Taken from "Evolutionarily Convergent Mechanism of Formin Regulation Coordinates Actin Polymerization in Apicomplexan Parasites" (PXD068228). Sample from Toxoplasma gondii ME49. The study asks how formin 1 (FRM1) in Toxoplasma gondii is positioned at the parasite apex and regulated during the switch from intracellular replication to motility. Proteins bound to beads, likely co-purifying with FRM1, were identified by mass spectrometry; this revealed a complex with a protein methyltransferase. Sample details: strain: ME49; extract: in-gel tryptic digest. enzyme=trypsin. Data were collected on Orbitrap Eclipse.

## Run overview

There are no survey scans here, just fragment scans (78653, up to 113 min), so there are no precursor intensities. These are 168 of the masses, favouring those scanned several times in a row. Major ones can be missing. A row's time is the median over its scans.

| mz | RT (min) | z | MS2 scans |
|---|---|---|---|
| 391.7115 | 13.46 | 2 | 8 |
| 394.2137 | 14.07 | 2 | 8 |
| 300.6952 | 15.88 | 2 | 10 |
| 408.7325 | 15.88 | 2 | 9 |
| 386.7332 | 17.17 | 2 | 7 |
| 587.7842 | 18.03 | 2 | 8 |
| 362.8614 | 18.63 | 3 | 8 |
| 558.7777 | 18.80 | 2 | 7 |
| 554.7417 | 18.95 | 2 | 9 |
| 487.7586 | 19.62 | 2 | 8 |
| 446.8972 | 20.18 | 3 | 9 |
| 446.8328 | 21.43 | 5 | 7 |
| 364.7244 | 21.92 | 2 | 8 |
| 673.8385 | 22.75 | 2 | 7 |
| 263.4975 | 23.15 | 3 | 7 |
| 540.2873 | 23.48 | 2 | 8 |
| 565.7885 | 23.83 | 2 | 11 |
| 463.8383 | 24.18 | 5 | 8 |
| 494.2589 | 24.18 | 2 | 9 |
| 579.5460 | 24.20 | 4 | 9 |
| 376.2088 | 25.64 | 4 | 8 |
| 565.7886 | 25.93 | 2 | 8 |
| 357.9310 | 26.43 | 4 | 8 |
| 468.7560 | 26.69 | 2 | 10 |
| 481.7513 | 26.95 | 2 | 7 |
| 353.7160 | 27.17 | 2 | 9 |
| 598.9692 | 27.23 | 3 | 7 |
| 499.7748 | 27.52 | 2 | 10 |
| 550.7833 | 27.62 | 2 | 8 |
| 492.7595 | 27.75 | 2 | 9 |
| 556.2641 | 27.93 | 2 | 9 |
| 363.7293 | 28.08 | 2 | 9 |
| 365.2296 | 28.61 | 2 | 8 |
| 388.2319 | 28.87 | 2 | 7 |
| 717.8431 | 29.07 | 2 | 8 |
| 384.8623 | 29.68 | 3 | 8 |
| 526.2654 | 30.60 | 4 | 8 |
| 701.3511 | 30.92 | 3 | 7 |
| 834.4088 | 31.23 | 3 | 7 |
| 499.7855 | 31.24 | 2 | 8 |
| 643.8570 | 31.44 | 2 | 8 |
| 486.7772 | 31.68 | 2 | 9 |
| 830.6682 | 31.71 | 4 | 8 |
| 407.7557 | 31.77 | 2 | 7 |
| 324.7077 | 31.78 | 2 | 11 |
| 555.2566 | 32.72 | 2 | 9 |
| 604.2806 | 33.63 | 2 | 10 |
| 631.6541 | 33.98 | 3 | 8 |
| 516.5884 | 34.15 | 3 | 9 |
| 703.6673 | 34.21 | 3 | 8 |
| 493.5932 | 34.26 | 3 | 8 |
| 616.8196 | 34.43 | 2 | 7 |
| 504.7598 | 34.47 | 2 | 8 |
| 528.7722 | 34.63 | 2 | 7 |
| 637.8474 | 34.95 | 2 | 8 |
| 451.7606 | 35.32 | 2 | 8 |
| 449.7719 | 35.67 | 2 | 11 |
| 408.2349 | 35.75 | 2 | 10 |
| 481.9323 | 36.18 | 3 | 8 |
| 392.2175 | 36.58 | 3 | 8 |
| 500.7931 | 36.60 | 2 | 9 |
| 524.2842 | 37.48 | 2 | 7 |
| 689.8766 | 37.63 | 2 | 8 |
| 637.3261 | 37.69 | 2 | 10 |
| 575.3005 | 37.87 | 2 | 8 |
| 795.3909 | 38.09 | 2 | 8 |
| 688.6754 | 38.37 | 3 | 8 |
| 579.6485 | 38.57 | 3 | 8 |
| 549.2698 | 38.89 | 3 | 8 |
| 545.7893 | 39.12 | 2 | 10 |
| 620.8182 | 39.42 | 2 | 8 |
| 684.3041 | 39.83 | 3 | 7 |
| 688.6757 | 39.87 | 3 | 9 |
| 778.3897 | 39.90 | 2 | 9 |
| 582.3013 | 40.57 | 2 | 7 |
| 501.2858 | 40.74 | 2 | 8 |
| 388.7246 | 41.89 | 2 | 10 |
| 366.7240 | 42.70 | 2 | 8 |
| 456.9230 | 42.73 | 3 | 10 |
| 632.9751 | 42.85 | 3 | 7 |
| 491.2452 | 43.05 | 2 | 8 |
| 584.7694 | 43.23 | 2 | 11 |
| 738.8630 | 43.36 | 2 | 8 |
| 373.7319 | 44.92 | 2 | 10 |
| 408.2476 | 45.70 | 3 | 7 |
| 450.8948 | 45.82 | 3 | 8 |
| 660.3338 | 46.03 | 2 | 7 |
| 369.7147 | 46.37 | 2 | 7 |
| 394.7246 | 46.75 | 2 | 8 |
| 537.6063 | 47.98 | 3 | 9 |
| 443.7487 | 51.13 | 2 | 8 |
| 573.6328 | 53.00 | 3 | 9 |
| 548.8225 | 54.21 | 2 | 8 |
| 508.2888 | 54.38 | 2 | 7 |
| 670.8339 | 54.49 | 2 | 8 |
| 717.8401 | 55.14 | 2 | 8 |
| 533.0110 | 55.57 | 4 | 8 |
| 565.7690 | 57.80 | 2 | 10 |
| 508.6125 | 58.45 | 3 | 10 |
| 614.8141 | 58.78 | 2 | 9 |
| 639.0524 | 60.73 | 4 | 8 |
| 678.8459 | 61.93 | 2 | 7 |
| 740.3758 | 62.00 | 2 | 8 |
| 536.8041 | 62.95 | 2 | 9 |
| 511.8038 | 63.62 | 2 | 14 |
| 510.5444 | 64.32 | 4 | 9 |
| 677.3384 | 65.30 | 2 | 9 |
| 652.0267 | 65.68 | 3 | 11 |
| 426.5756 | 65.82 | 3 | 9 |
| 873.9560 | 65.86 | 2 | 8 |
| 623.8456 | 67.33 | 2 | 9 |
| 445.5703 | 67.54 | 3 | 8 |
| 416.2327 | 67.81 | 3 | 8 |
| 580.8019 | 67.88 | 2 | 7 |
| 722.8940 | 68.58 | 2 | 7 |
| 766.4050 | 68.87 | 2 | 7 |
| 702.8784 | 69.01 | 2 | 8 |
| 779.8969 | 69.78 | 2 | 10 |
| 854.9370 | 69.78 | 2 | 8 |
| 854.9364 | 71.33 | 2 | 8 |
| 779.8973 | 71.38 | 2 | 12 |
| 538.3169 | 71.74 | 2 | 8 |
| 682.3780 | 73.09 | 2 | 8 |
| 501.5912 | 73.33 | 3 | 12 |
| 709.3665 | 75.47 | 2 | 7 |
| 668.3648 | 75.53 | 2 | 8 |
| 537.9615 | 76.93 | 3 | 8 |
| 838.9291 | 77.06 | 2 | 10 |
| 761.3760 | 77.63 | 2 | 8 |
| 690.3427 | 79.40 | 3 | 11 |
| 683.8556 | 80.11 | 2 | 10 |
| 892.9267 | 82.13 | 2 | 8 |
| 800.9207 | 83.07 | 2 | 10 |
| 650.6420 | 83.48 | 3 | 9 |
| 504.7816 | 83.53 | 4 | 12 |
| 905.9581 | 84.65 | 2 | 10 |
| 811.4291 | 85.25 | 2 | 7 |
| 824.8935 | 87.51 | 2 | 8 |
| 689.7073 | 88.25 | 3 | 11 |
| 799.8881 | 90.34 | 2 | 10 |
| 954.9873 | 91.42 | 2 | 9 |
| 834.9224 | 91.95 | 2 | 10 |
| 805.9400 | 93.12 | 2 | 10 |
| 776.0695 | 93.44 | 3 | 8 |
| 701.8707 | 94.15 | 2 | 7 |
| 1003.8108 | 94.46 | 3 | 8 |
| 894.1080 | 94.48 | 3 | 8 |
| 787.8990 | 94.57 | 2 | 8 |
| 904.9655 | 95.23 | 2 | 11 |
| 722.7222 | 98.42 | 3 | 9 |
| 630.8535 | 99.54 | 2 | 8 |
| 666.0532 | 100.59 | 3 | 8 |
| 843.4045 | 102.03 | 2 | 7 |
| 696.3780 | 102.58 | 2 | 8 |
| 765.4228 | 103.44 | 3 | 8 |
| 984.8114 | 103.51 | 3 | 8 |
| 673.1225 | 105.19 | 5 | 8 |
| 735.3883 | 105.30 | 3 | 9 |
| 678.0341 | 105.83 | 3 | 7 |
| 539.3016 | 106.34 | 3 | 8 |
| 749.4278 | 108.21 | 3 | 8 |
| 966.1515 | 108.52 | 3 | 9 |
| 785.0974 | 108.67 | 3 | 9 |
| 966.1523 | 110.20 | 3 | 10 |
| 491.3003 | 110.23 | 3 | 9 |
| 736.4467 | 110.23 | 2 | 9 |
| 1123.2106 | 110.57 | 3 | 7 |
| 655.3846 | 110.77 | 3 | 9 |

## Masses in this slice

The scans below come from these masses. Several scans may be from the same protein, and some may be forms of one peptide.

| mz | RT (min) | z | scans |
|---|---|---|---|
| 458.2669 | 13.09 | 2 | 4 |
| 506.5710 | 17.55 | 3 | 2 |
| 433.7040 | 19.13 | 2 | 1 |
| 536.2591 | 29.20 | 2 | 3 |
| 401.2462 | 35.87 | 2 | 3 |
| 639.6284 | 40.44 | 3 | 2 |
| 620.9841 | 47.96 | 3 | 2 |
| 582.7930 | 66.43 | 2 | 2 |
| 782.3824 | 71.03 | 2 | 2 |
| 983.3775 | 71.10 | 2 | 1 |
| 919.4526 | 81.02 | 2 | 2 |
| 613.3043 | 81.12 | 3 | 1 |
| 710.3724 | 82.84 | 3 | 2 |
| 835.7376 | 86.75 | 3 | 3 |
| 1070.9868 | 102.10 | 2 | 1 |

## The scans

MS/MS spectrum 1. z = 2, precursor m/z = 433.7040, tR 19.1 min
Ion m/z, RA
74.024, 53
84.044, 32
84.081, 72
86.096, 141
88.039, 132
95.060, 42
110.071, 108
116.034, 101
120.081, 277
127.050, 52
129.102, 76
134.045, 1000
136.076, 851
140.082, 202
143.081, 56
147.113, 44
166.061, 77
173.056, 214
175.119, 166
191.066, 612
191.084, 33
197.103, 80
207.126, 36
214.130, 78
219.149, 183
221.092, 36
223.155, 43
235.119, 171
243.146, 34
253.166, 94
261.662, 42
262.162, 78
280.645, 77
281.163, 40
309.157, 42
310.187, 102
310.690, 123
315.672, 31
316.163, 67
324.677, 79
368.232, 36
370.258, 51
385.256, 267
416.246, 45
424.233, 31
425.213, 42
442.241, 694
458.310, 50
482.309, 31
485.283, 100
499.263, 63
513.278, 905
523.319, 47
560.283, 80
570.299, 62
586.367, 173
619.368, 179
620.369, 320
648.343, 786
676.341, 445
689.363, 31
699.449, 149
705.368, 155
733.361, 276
Hits:
1. GRLDAYGD (prob. 99%)
Source protein: Zinc finger, zz type domain-containing protein (TGME49_219150, S8EQV9)
Annotation: 134.045 y1 +D; 191.066 y2 +G; 214.130 b2 +GR; 442.241 b4 +LD; 513.278 b5 +A; 676.341 b6 +Y; 733.361 b7 +G; 116.034 y1-H2O; 173.056 y2-H2O; 197.103 b2-NH3; 310.187 b3-NH3; 424.233 b4-H2O; 425.213 b4-NH3; 485.283 a5; 648.343 a6; 705.368 a7; 221.092 int YG; 86.096 immonium L/I; 88.039 immonium D; 136.076 immonium Y

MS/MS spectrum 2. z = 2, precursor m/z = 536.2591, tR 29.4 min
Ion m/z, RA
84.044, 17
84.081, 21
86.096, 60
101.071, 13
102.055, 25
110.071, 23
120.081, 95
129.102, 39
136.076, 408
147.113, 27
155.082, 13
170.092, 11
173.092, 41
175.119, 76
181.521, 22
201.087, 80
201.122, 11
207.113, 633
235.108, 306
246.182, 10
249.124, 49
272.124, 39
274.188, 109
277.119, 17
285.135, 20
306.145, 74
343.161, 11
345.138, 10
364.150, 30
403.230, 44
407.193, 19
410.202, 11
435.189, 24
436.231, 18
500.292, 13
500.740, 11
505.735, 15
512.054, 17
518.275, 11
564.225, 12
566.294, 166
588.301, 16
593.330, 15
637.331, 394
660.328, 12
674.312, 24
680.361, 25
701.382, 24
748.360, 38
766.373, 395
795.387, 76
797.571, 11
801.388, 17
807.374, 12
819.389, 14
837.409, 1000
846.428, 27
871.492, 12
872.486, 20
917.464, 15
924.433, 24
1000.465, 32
Hits:
1. AYAEAYEVR (prob. 99%)
Source protein: Zinc finger, zz type domain-containing protein (TGME49_219150, S8EQV9)
Annotation: 175.119 y1 +R; 274.188 y2 +V; 403.230 y3 +E; 566.294 y4 +Y; 637.331 y5 +A; 766.373 y6 +E; 837.409 y7 +A; 1000.465 y8 +Y; 500.740 y8++; 235.108 b2 +AY; 306.145 b3 +A; 435.189 b4 +E; 748.360 y6-H2O; 410.202 y7-H2O++; 207.113 a2; 407.193 a4; 173.092 int AE-CO; 201.087 int AE; 272.124 int AEA; 364.150 int YAE; 84.044 immonium E-H2O; 102.055 immonium E; 136.076 immonium Y

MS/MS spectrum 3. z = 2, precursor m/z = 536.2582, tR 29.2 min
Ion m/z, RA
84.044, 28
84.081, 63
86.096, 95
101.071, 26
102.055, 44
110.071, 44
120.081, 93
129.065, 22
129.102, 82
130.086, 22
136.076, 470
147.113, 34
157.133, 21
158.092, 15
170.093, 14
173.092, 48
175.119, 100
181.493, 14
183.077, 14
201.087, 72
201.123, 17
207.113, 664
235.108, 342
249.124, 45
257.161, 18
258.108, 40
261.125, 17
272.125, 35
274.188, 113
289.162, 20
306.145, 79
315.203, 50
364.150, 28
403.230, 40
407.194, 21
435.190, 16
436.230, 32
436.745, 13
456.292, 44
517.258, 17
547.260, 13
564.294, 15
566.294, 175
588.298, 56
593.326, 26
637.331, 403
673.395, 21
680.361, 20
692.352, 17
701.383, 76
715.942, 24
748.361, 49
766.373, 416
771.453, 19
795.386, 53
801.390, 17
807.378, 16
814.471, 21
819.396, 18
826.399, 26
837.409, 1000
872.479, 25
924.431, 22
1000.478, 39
Same precursor as scan 2 and at about the same time. The peaks in common include that scan's y1, y2, y3, y4, y5, y6, y7 and y8.
Hits:
1. AYAEAYEVR (prob. 99%)
Source protein: Zinc finger, zz type domain-containing protein (TGME49_219150, S8EQV9)
Annotation: 175.119 y1 +R; 274.188 y2 +V; 403.230 y3 +E; 566.294 y4 +Y; 637.331 y5 +A; 766.373 y6 +E; 837.409 y7 +A; 1000.478 y8 +Y; 235.108 b2 +AY; 306.145 b3 +A; 435.190 b4 +E; 158.092 y1-NH3; 257.161 y2-NH3; 748.361 y6-H2O; 819.396 y7-H2O; 207.113 a2; 407.194 a4; 173.092 int AE-CO; 183.077 int AE-H2O; 201.087 int AE; 272.125 int AEA; 364.150 int YAE; 84.044 immonium E-H2O; 102.055 immonium E; 136.076 immonium Y

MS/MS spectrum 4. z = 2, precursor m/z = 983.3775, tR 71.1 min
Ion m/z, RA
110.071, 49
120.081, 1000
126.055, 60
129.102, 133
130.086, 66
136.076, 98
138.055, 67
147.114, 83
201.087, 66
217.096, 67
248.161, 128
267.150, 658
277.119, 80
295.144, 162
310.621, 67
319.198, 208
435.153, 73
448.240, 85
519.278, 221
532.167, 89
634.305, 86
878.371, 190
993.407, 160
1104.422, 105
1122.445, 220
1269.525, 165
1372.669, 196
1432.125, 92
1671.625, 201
Hits:
1. FFGDDDFEDDEDAEATK (prob. 99%)
Source protein: Zinc finger, zz type domain-containing protein (TGME49_219150, S8EQV9)
Annotation: 147.114 y1 +K; 248.161 y2 +T; 319.198 y3 +A; 448.240 y4 +E; 519.278 y5 +A; 634.305 y6 +D; 878.371 y8 +DE; 993.407 y9 +D; 1122.445 y10 +E; 1269.525 y11 +F; 1671.625 y15; 295.144 b2 +FF; 129.102 y1-H2O; 130.086 y1-NH3; 1104.422 y10-H2O; 267.150 a2; 201.087 int AE; 277.119 int FE; 435.153 int FGDD; 120.081 immonium F

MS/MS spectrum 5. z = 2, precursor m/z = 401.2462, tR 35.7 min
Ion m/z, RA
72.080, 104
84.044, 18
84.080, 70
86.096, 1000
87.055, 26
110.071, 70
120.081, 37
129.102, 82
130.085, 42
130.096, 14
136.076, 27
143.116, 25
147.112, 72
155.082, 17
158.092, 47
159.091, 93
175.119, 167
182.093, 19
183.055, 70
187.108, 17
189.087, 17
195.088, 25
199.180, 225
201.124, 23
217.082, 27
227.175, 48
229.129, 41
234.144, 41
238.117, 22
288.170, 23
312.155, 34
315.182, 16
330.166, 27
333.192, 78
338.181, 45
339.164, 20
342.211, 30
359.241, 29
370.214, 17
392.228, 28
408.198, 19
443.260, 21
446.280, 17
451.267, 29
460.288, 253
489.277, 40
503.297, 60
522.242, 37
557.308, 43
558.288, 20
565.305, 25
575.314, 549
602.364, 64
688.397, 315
Hits:
1. ILDTLAR (prob. 90%)
Source protein: Zinc finger, zz type domain-containing protein (TGME49_219150, S8EQV9)
Annotation: 175.119 y1 +R; 359.241 y3 +LA; 460.288 y4 +T; 575.314 y5 +D; 688.397 y6 +L; 227.175 b2 +IL; 158.092 y1-NH3; 229.129 y2-NH3; 342.211 y3-NH3; 443.260 y4-NH3; 557.308 y5-H2O; 558.288 y5-NH3; 199.180 a2; 189.087 int DT-CO; 217.082 int DT; 312.155 int LDT-H2O; 330.166 int LDT; 86.096 immonium L/I

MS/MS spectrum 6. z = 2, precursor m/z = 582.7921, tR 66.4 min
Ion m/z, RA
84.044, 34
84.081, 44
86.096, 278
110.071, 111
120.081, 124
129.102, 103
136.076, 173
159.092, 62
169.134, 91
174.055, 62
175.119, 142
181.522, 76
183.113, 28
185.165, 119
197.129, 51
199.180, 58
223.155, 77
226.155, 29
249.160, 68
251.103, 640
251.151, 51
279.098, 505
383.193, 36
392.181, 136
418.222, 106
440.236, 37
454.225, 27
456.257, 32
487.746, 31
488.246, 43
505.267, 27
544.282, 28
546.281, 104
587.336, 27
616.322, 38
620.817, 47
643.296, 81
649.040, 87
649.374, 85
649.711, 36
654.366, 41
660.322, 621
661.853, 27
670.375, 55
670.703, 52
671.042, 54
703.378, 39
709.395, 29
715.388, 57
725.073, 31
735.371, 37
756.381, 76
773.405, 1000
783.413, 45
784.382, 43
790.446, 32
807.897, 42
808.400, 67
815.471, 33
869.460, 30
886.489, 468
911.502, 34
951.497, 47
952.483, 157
Hits:
1. DYILNQGWR (prob. 99%)
Source protein: Zinc finger, zz type domain-containing protein (TGME49_219150, S8EQV9)
Annotation: 175.119 y1 +R; 418.222 y3 +GW; 546.281 y4 +Q; 660.322 y5 +N; 773.405 y6 +L; 886.489 y7 +I; 279.098 b2 +DY; 392.181 b3 +I; 505.267 b4 +L; 643.296 y5-NH3; 756.381 y6-NH3; 869.460 y7-NH3; 251.103 a2; 84.044 immonium Q-NH3; 86.096 immonium L/I; 136.076 immonium Y; 159.092 immonium W

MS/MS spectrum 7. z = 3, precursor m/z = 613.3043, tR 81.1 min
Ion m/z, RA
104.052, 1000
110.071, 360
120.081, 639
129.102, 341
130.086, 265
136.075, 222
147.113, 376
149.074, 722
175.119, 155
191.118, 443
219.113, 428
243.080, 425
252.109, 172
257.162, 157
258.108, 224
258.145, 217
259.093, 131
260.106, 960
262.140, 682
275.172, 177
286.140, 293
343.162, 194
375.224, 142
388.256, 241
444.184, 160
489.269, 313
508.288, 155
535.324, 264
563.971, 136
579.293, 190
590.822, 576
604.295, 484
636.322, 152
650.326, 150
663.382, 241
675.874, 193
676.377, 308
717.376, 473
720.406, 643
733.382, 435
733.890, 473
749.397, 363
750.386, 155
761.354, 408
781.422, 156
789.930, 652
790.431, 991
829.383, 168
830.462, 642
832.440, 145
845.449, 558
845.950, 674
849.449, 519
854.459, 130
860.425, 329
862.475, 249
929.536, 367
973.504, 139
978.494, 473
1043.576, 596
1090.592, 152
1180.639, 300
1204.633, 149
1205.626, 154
Hits:
1. AFVDAAEGVEEGGAFLQK (prob. 99%)
Source protein: Zinc finger, zz type domain-containing protein (TGME49_219150, S8EQV9)
Annotation: 147.113 y1 +K; 275.172 y2 +Q; 388.256 y3 +L; 535.324 y4 +F; 663.382 y6 +GA; 720.406 y7 +G; 849.449 y8 +E; 978.494 y9 +E; 219.113 b2 +AF; 761.354 b8; 860.425 b9 +V; 129.102 y1-H2O; 130.086 y1-NH3; 257.162 y2-H2O; 258.145 y2-NH3; 191.118 a2; 258.108 int DAA; 286.140 int VDA; 120.081 immonium F
Likely also present: MQIDGIHNVLIDNIDK [z=3] - 260.106 b2; 262.140 y2; 375.224 y3; 489.269 y4; 604.295 y5; 717.376 y6; 830.462 y7; 929.536 y8; 1043.576 y9; 1180.639 y10

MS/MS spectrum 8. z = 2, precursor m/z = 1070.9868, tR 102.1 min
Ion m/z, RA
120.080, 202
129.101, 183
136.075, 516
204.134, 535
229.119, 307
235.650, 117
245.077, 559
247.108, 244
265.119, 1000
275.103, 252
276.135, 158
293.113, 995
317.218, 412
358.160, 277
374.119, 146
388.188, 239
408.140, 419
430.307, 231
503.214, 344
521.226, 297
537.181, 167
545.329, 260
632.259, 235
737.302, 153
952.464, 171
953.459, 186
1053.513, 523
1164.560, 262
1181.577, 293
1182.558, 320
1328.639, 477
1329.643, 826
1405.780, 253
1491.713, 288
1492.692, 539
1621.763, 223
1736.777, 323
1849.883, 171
Hits:
1. EYLDEYFQTDYEDIIGK (prob. 99%)
Source protein: Zinc finger, zz type domain-containing protein (TGME49_219150, S8EQV9)
Annotation: 204.134 y2 +GK; 317.218 y3 +I; 430.307 y4 +I; 545.329 y5 +D; 952.464 y8 +DYE; 1053.513 y9 +T; 1181.577 y10 +Q; 1328.639 y11 +F; 1491.713 y12 +Y; 293.113 b2 +EY; 521.226 b4 +LD; 129.101 y1-H2O; 275.103 b2-H2O; 388.188 b3-H2O; 503.214 b4-H2O; 632.259 b5-H2O; 265.119 a2; 229.119 int LD; 245.077 int DE; 276.135 int FQ; 358.160 int LDE; 408.140 int DEY; 120.080 immonium F; 136.075 immonium Y; 953.459 y8 M+1

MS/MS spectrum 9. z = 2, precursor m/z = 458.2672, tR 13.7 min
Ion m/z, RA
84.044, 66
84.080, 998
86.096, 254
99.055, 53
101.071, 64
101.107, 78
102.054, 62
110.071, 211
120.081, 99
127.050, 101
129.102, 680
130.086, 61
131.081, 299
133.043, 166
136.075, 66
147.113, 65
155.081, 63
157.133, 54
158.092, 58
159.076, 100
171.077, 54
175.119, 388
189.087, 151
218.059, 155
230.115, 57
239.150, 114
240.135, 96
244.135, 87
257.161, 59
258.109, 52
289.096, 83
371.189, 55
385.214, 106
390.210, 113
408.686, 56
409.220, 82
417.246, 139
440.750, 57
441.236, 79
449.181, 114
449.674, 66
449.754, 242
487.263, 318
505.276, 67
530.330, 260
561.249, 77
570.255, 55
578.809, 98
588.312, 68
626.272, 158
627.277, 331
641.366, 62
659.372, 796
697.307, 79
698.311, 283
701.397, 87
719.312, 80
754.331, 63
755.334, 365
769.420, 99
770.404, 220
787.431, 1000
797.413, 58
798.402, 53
Hits:
1. KQEILER (prob. 99%)
Source protein: Zinc finger, zz type domain-containing protein (TGME49_219150, S8EQV9)
Annotation: 175.119 y1 +R; 417.246 y3 +LE; 530.330 y4 +I; 659.372 y5 +E; 787.431 y6 +Q; 257.161 b2 +KQ; 158.092 y1-NH3; 641.366 y5-H2O; 769.420 y6-H2O; 770.404 y6-NH3; 385.214 y6-H2O++; 239.150 b2-H2O; 240.135 b2-NH3; 101.107 a1; 449.754 precursor-NH3++; 371.189 int QEI; 84.044 immonium E-H2O; 84.080 immonium K-NH3; 86.096 immonium L/I; 101.071 immonium Q; 102.054 immonium E
Likely also present: C[+57.0215]GAGC[+57.0215]SFR [z=2] - 218.059 b2; 289.096 b3; 409.220 y3; 626.272 y5; 697.307 y6; 754.331 y7

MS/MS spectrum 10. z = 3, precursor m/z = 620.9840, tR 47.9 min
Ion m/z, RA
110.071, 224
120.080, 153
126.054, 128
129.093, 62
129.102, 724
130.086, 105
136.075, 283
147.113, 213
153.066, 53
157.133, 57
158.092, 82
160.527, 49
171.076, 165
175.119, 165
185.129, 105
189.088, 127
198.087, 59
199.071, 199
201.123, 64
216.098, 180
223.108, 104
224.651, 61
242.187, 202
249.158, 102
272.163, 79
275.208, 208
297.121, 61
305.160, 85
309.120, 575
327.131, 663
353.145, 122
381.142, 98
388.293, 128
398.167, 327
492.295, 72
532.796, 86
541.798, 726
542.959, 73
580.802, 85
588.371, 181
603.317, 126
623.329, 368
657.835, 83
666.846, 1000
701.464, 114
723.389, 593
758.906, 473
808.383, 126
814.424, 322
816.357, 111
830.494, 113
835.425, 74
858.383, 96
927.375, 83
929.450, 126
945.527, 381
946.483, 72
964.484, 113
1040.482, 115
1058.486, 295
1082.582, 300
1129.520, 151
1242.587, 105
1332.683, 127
Hits:
1. ESQALSYHDELAELKK (prob. 99%)
Source protein: Zinc finger, zz type domain-containing protein (TGME49_219150, S8EQV9)
Annotation: 147.113 y1 +K; 275.208 y2 +K; 388.293 y3 +L; 588.371 y5 +AE; 701.464 y6 +L; 830.494 y7 +E; 945.527 y8 +D; 1082.582 y9 +H; 541.798 y9++; 623.329 y10++ +Y; 1332.683 y11 +S; 666.846 y11++; 723.389 y12++ +L; 758.906 y13++ +A; 129.102 y1-H2O; 130.086 y1-NH3; 532.796 y9-H2O++; 657.835 y11-H2O++; 814.424 y14-NH3++; 199.071 b2-H2O; 327.131 b3-H2O; 398.167 b4-H2O; 189.088 a2; 157.133 int AL-CO; 185.129 int AL; 198.087 int SQ-H2O; 201.123 int LS; 216.098 int SQ; 242.187 int LK; 272.163 int ALS; 110.071 immonium H; 136.075 immonium Y

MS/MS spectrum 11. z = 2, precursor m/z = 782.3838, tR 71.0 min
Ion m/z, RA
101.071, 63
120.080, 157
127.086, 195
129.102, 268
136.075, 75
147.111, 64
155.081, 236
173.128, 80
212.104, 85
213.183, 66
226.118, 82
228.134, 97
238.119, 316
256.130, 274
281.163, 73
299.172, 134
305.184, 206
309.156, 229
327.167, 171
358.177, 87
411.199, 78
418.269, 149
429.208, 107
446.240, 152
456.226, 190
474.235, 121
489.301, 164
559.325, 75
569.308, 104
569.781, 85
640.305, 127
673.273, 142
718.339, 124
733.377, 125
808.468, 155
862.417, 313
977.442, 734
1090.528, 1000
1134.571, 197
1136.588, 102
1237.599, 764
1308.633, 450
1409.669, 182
Hits:
1. GPTAFIDEEDALSAK (prob. 99%)
Source protein: Zinc finger, zz type domain-containing protein (TGME49_219150, S8EQV9)
Annotation: 147.111 y1 +K; 305.184 y3 +SA; 418.269 y4 +L; 489.301 y5 +A; 733.377 y7 +ED; 862.417 y8 +E; 977.442 y9 +D; 1090.528 y10 +I; 1237.599 y11 +F; 1308.633 y12 +A; 1409.669 y13 +T; 155.081 b2 +GP; 256.130 b3 +T; 327.167 b4 +A; 474.235 b5 +F; 129.102 y1-H2O; 238.119 b3-H2O; 309.156 b4-H2O; 456.226 b5-H2O; 569.308 b6-H2O; 127.086 a2; 228.134 a3; 299.172 a4; 446.240 a5; 120.080 immonium F

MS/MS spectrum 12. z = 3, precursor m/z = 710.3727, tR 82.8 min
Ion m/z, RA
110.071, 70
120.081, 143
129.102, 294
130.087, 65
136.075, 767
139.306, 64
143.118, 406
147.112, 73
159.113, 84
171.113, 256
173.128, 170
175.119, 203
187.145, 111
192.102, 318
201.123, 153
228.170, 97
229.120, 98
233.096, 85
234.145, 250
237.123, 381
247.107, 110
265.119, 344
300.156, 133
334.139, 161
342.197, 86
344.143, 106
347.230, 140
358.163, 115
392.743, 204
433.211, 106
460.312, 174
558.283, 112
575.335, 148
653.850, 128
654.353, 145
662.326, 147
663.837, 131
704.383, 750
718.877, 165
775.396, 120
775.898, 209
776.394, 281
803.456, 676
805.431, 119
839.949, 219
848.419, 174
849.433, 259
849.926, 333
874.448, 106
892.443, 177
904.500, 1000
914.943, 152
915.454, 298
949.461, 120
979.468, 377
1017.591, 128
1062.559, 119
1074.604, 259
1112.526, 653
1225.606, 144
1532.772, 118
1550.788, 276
Hits:
1. YTSVKPESYGLTVEDILSK (prob. 99%)
Source protein: Zinc finger, zz type domain-containing protein (TGME49_219150, S8EQV9)
Annotation: 147.112 y1 +K; 234.145 y2 +S; 347.230 y3 +L; 460.312 y4 +I; 575.335 y5 +D; 704.383 y6 +E; 803.456 y7 +V; 904.500 y8 +T; 1017.591 y9 +L; 1074.604 y10 +G; 1550.788 y14; 775.898 y14++; 839.949 y15++ +K; 265.119 b2 +YT; 892.443 b8; 1112.526 b10 +YG; 1225.606 b11 +L; 663.837 b12++ +T; 129.102 y1-H2O; 130.087 y1-NH3; 653.850 y12-H2O++; 654.353 y12-NH3++; 1532.772 y14-H2O; 247.107 b2-H2O; 334.139 b3-H2O; 433.211 b4-H2O; 237.123 a2; 143.118 int GL-CO; 171.113 int GL; 173.128 int TV-CO; 201.123 int TV; 228.170 int VK; 229.120 int VE; 344.143 int VED; 358.163 int EDI; 136.075 immonium Y; 776.394 y14++ M+1

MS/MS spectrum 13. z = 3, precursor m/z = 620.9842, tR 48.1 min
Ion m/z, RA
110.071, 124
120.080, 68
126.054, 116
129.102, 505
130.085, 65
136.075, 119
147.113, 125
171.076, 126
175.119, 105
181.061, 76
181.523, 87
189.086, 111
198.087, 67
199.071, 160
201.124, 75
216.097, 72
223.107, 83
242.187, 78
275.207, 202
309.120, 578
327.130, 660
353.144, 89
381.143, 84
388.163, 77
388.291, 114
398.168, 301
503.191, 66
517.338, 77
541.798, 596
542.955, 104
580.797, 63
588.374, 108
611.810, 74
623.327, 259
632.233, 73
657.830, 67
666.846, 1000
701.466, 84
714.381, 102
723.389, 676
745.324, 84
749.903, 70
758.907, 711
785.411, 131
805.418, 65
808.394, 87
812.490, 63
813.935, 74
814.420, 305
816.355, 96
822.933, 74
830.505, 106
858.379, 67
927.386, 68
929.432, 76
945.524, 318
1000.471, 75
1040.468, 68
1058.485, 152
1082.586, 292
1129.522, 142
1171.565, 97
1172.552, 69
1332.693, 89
Same precursor as scan 10 and at about the same time. The peaks in common include that scan's y8, y9, y9++, y10++, y11, y11++, y12++ and y13++.
Hits:
1. ESQALSYHDELAELKK (prob. 99%)
Source protein: Zinc finger, zz type domain-containing protein (TGME49_219150, S8EQV9)
Annotation: 147.113 y1 +K; 275.207 y2 +K; 388.291 y3 +L; 517.338 y4 +E; 588.374 y5 +A; 701.466 y6 +L; 830.505 y7 +E; 945.524 y8 +D; 1082.586 y9 +H; 541.798 y9++; 623.327 y10++ +Y; 1332.693 y11 +S; 666.846 y11++; 723.389 y12++ +L; 758.907 y13++ +A; 822.933 y14++ +Q; 129.102 y1-H2O; 130.085 y1-NH3; 812.490 y7-H2O; 657.830 y11-H2O++; 714.381 y12-H2O++; 749.903 y13-H2O++; 813.935 y14-H2O++; 814.420 y14-NH3++; 199.071 b2-H2O; 327.130 b3-H2O; 398.168 b4-H2O; 189.086 a2; 198.087 int SQ-H2O; 201.124 int LS; 216.097 int SQ; 242.187 int LK; 388.163 int SYH; 503.191 int SYHD; 110.071 immonium H; 136.075 immonium Y

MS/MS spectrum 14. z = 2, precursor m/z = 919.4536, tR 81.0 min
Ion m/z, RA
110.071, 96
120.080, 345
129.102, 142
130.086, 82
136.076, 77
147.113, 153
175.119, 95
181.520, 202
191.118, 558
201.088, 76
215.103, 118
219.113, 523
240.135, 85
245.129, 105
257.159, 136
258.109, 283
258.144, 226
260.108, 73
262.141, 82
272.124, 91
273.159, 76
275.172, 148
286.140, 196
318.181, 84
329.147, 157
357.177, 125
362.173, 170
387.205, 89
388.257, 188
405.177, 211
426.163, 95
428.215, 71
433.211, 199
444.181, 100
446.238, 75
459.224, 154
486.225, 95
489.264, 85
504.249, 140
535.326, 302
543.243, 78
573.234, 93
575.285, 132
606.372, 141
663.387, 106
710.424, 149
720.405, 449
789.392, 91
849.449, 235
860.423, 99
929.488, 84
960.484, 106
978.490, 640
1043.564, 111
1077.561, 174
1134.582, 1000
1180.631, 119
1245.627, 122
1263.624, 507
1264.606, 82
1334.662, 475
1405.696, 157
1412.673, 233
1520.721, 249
The same neutral mass as scan 7, in a different charge state and at about the same time. Recurring here: scan 7's y1, y2, y3, y4, y6, y7, y8 and y9.
Hits:
1. AFVDAAEGVEEGGAFLQK (prob. 99%)
Source protein: Zinc finger, zz type domain-containing protein (TGME49_219150, S8EQV9)
Annotation: 147.113 y1 +K; 275.172 y2 +Q; 388.257 y3 +L; 535.326 y4 +F; 663.387 y6 +GA; 720.405 y7 +G; 849.449 y8 +E; 978.490 y9 +E; 1077.561 y10 +V; 1134.582 y11 +G; 1263.624 y12 +E; 1334.662 y13 +A; 1405.696 y14 +A; 1520.721 y15 +D; 219.113 b2 +AF; 318.181 b3 +V; 433.211 b4 +D; 504.249 b5 +A; 575.285 b6 +A; 860.423 b9 +EGV; 129.102 y1-H2O; 130.086 y1-NH3; 257.159 y2-H2O; 258.144 y2-NH3; 960.484 y9-H2O; 1245.627 y12-H2O; 191.118 a2; 201.088 int AE; 215.103 int VD; 258.109 int DAA; 272.124 int AAE; 286.140 int VDA; 329.147 int AAEG; 357.177 int VDAA; 362.173 int FVD; 120.080 immonium F

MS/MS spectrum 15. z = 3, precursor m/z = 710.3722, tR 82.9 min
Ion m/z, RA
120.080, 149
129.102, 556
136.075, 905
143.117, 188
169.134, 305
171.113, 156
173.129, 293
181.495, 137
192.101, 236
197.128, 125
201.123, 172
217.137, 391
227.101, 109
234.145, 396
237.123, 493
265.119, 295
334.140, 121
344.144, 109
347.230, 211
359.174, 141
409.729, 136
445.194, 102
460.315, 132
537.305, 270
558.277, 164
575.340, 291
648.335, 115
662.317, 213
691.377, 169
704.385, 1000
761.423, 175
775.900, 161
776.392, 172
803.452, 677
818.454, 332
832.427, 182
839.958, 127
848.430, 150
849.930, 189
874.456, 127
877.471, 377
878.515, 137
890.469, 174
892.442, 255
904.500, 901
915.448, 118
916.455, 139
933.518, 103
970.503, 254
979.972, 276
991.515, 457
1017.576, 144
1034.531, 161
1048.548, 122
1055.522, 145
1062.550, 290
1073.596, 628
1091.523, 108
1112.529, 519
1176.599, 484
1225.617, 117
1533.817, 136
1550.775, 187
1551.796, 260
The same precursor as scan 12 and at about the same time. The peaks in common include scan 12's y4, y5, y6, y7, y8, y9, y14++ and y15++.
Hits:
1. YTSVKPESYGLTVEDILSK (prob. 99%)
Source protein: Zinc finger, zz type domain-containing protein (TGME49_219150, S8EQV9)
Annotation: 234.145 y2 +SK; 347.230 y3 +L; 460.315 y4 +I; 575.340 y5 +D; 704.385 y6 +E; 803.452 y7 +V; 904.500 y8 +T; 1017.576 y9 +L; 775.900 y14++; 839.958 y15++ +K; 265.119 b2 +YT; 892.442 b8; 1055.522 b9 +Y; 1112.529 b10 +G; 1225.617 b11 +L; 129.102 y1-H2O; 334.140 b3-H2O; 237.123 a2; 143.117 int GL-CO; 171.113 int GL; 173.129 int TV-CO; 201.123 int TV; 227.101 int PE; 344.144 int VED; 445.194 int TVED; 136.075 immonium Y
Likely also present: LMNATEIQEMLK [z=2] - 359.174 b3; 648.335 y5; 761.423 y6; 890.469 y7; 991.515 y8; 1062.550 y9; 1176.599 y10

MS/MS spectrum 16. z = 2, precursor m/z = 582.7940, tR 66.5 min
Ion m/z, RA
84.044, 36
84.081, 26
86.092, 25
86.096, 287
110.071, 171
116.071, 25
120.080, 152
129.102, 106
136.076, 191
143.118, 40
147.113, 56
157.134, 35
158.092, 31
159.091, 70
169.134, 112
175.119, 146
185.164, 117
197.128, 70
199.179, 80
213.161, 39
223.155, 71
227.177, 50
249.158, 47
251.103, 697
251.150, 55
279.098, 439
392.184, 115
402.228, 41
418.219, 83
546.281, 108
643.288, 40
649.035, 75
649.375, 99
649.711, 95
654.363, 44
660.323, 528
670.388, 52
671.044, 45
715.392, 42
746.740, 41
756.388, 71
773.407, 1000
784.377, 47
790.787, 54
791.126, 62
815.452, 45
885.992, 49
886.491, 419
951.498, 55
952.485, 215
The same precursor as scan 6 and at about the same time. The peaks in common include scan 6's b2, b3, y1, y3, y4, y5, y6 and y7.
Hits:
1. DYILNQGWR (prob. 99%)
Source protein: Zinc finger, zz type domain-containing protein (TGME49_219150, S8EQV9)
Annotation: 175.119 y1 +R; 418.219 y3 +GW; 546.281 y4 +Q; 660.323 y5 +N; 773.407 y6 +L; 886.491 y7 +I; 279.098 b2 +DY; 392.184 b3 +I; 158.092 y1-NH3; 251.103 a2; 199.179 int IL-CO; 227.177 int IL; 84.044 immonium Q-NH3; 86.096 immonium L/I; 136.076 immonium Y; 159.091 immonium W

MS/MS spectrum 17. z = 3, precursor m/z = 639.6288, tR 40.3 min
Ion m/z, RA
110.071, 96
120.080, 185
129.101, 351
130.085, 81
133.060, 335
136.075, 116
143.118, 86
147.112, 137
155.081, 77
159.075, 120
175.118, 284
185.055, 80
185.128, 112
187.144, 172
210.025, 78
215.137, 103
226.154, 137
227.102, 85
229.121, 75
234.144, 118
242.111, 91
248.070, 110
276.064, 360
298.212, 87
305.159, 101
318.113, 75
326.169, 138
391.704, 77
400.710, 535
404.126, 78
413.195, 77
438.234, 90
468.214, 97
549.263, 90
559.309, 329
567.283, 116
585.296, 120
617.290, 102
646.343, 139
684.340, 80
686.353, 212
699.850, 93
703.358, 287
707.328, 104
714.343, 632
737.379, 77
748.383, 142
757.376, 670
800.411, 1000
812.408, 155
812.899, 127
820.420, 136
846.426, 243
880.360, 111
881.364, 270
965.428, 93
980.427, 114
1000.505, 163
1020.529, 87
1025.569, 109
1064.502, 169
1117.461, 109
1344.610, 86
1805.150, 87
Hits:
1. DC[+57.0215]QPPKDFEPGSPEVSK (prob. 99%)
Source protein: Zinc finger, zz type domain-containing protein (TGME49_219150, S8EQV9)
Annotation: 147.112 y1 +K; 234.144 y2 +S; 559.309 y5 +PEV; 646.343 y6 +S; 703.358 y7 +G; 800.411 y8 +P; 400.710 y8++; 757.376 y14++; 276.064 b2 +DC[+57.0215]; 404.126 b3 +Q; 1117.461 b9; 129.101 y1-H2O; 130.085 y1-NH3; 391.704 y8-H2O++; 699.850 y13-H2O++; 812.408 y15-H2O++; 812.899 y15-NH3++; 248.070 a2; 155.081 int PG; 226.154 int PK; 227.102 int EP; 242.111 int PGS; 326.169 int PEV; 438.234 int PPKD; 617.290 int PKDFE; 714.343 int PPKDFE; 120.080 immonium F

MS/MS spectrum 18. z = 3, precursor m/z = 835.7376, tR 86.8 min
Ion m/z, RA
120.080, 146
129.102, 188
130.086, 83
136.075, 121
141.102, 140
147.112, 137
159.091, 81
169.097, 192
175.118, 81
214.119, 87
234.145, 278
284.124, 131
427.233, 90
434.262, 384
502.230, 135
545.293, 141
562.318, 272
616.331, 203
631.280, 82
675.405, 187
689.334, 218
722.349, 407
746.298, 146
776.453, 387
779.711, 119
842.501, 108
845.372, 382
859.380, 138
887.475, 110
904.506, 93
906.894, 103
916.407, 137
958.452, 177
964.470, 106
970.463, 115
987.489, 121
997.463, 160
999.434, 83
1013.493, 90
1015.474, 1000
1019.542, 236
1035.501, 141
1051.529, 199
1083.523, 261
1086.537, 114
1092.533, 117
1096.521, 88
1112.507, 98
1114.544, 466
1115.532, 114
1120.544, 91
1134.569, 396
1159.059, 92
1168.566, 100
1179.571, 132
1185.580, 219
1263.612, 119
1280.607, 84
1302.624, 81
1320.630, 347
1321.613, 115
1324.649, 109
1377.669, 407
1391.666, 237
Hits:
1. VPAGFEEDLGVAGEDDQTLQSLSK (prob. 99%)
Source protein: Zinc finger, zz type domain-containing protein (TGME49_219150, S8EQV9)
Annotation: 147.112 y1 +K; 234.145 y2 +S; 434.262 y4 +SL; 562.318 y5 +Q; 675.405 y6 +L; 776.453 y7 +T; 904.506 y8 +Q; 1019.542 y9 +D; 1134.569 y10 +D; 1263.612 y11 +E; 1320.630 y12 +G; 1391.666 y13 +A; 845.372 b8; 958.452 b9 +L; 1015.474 b10 +G; 1114.544 b11 +V; 1185.580 b12 +A; 129.102 y1-H2O; 130.086 y1-NH3; 545.293 y5-NH3; 1302.624 y12-H2O; 997.463 b10-H2O; 141.102 int PA-CO; 169.097 int PA; 502.230 int PAGFE; 120.080 immonium F

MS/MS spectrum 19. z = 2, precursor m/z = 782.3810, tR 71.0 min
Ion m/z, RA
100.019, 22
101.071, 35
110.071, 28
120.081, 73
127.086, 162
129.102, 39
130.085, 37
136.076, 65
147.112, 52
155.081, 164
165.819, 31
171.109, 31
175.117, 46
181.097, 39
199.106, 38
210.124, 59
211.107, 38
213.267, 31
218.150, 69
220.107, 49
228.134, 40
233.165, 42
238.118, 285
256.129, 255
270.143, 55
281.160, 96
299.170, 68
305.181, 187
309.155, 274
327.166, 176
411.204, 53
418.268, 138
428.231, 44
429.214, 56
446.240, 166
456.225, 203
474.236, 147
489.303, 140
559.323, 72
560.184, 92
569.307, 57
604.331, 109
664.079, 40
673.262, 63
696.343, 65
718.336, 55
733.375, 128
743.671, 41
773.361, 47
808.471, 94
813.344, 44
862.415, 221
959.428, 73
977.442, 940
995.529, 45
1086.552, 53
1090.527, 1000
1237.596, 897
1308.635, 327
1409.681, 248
Same precursor as scan 11 and at about the same time. Shared peaks include that scan's y5, y7, y8, y9, y10, y11, y12 and y13.
Hits:
1. GPTAFIDEEDALSAK (prob. 99%)
Source protein: Zinc finger, zz type domain-containing protein (TGME49_219150, S8EQV9)
Annotation: 147.112 y1 +K; 218.150 y2 +A; 305.181 y3 +S; 418.268 y4 +L; 489.303 y5 +A; 604.331 y6 +D; 733.375 y7 +E; 862.415 y8 +E; 977.442 y9 +D; 1090.527 y10 +I; 1237.596 y11 +F; 1308.635 y12 +A; 1409.681 y13 +T; 155.081 b2 +GP; 256.129 b3 +T; 327.166 b4 +A; 474.236 b5 +F; 129.102 y1-H2O; 130.085 y1-NH3; 959.428 y9-H2O; 696.343 y13-H2O++; 238.118 b3-H2O; 309.155 b4-H2O; 456.225 b5-H2O; 569.307 b6-H2O; 127.086 a2; 228.134 a3; 299.170 a4; 446.240 a5; 181.097 int PT-H2O; 199.106 int PT; 270.143 int PTA; 120.081 immonium F

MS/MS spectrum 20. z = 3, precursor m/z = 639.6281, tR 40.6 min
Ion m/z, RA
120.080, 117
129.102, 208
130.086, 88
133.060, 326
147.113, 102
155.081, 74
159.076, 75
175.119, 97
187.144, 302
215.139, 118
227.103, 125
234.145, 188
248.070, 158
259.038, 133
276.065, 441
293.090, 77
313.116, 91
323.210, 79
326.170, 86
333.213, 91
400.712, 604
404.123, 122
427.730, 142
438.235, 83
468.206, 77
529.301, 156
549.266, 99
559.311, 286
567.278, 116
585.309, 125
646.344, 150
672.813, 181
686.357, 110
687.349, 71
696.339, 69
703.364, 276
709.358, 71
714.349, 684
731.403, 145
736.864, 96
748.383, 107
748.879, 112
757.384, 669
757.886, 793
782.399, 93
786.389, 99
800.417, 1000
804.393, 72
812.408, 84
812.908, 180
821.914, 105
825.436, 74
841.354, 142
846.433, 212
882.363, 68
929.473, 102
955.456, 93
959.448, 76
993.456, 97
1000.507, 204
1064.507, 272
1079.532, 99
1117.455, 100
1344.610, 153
The same precursor as scan 17 and at about the same time. The peaks in common include scan 17's y1, y2, y5, y6, y7, y8, y8++ and y14++.
Hits:
1. DC[+57.0215]QPPKDFEPGSPEVSK (prob. 99%)
Source protein: Zinc finger, zz type domain-containing protein (TGME49_219150, S8EQV9)
Annotation: 147.113 y1 +K; 234.145 y2 +S; 333.213 y3 +V; 559.311 y5 +PE; 646.344 y6 +S; 703.364 y7 +G; 800.417 y8 +P; 400.712 y8++; 757.384 y14++; 276.065 b2 +DC[+57.0215]; 404.123 b3 +Q; 841.354 b7; 1117.455 b9 +FE; 129.102 y1-H2O; 130.086 y1-NH3; 782.399 y8-H2O; 748.383 y14-H2O++; 812.408 y15-H2O++; 248.070 a2; 155.081 int PG; 227.103 int EP; 323.210 int PPK; 326.170 int PEV; 438.235 int PPKD; 567.278 int PGSPEV; 585.309 int PPKDF; 714.349 int PPKDFE; 120.080 immonium F; 748.879 y14-H2O++ M+1; 757.886 y14++ M+1

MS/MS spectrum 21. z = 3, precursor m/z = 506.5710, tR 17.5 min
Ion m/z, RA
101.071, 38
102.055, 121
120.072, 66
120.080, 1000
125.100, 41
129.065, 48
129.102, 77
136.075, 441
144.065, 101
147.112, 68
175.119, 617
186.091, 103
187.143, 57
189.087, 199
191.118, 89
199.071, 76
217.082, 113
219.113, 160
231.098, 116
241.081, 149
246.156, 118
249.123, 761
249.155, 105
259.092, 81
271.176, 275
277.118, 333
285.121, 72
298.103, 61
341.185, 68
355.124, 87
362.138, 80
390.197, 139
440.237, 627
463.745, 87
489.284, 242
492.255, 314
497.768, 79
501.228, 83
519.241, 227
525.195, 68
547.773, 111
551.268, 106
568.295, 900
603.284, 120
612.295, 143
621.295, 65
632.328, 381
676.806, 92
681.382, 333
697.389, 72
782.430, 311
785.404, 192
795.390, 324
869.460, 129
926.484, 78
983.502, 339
Hits:
1. FEEEGGSTIQGHAR (prob. 99%)
Source protein: Zinc finger, zz type domain-containing protein (TGME49_219150, S8EQV9)
Annotation: 175.119 y1 +R; 246.156 y2 +A; 440.237 y4 +GH; 568.295 y5 +Q; 681.382 y6 +I; 782.430 y7 +T; 869.460 y8 +S; 926.484 y9 +G; 463.745 y9++; 983.502 y10 +G; 492.255 y10++; 621.295 y12++ +EE; 277.118 b2 +FE; 551.268 y5-NH3; 547.773 y11-H2O++; 612.295 y12-H2O++; 249.123 a2; 189.087 int ST; 231.098 int EE-CO; 241.081 int EE-H2O; 259.092 int EE; 101.071 immonium Q; 102.055 immonium E; 120.080 immonium F

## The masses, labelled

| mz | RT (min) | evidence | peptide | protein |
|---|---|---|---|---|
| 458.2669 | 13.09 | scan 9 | KQEILER | Zinc finger, zz type domain-containing protein (S8EQV9) |
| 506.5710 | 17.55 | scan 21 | FEEEGGSTIQGHAR | Zinc finger, zz type domain-containing protein (S8EQV9) |
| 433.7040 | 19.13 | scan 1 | GRLDAYGD | Zinc finger, zz type domain-containing protein (S8EQV9) |
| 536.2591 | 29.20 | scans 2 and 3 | AYAEAYEVR | Zinc finger, zz type domain-containing protein (S8EQV9) |
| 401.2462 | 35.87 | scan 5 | ILDTLAR | Zinc finger, zz type domain-containing protein (S8EQV9) |
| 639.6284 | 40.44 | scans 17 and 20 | DC[+57.0215]QPPKDFEPGSPEVSK | Zinc finger, zz type domain-containing protein (S8EQV9) |
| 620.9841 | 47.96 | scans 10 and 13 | ESQALSYHDELAELKK | Zinc finger, zz type domain-containing protein (S8EQV9) |
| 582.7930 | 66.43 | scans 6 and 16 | DYILNQGWR | Zinc finger, zz type domain-containing protein (S8EQV9) |
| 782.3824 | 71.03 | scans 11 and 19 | GPTAFIDEEDALSAK | Zinc finger, zz type domain-containing protein (S8EQV9) |
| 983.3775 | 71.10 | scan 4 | FFGDDDFEDDEDAEATK | Zinc finger, zz type domain-containing protein (S8EQV9) |
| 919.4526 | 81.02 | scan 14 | AFVDAAEGVEEGGAFLQK | Zinc finger, zz type domain-containing protein (S8EQV9) |
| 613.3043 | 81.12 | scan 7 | AFVDAAEGVEEGGAFLQK | Zinc finger, zz type domain-containing protein (S8EQV9) |
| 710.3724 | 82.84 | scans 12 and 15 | YTSVKPESYGLTVEDILSK | Zinc finger, zz type domain-containing protein (S8EQV9) |
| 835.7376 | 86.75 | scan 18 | VPAGFEEDLGVAGEDDQTLQSLSK | Zinc finger, zz type domain-containing protein (S8EQV9) |
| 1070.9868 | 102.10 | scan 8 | EYLDEYFQTDYEDIIGK | Zinc finger, zz type domain-containing protein (S8EQV9) |

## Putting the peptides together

- Scans 1, 2, 3, 4, 5, 6, 7, 8, 9, 10, 11, 12, 13, 14, 15, 16, 17, 18, 19, 20 and 21: 14 peptides of Zinc finger, zz type domain-containing protein (TGME49_219150, S8EQV9). These scans cover residues 201-209, 249-255, 270-286, 306-320, 323-356, 409-417, 455-468, 511-517, 573-596, 709-725, 729-745, 753-771 and 836-843 of its 843 residues.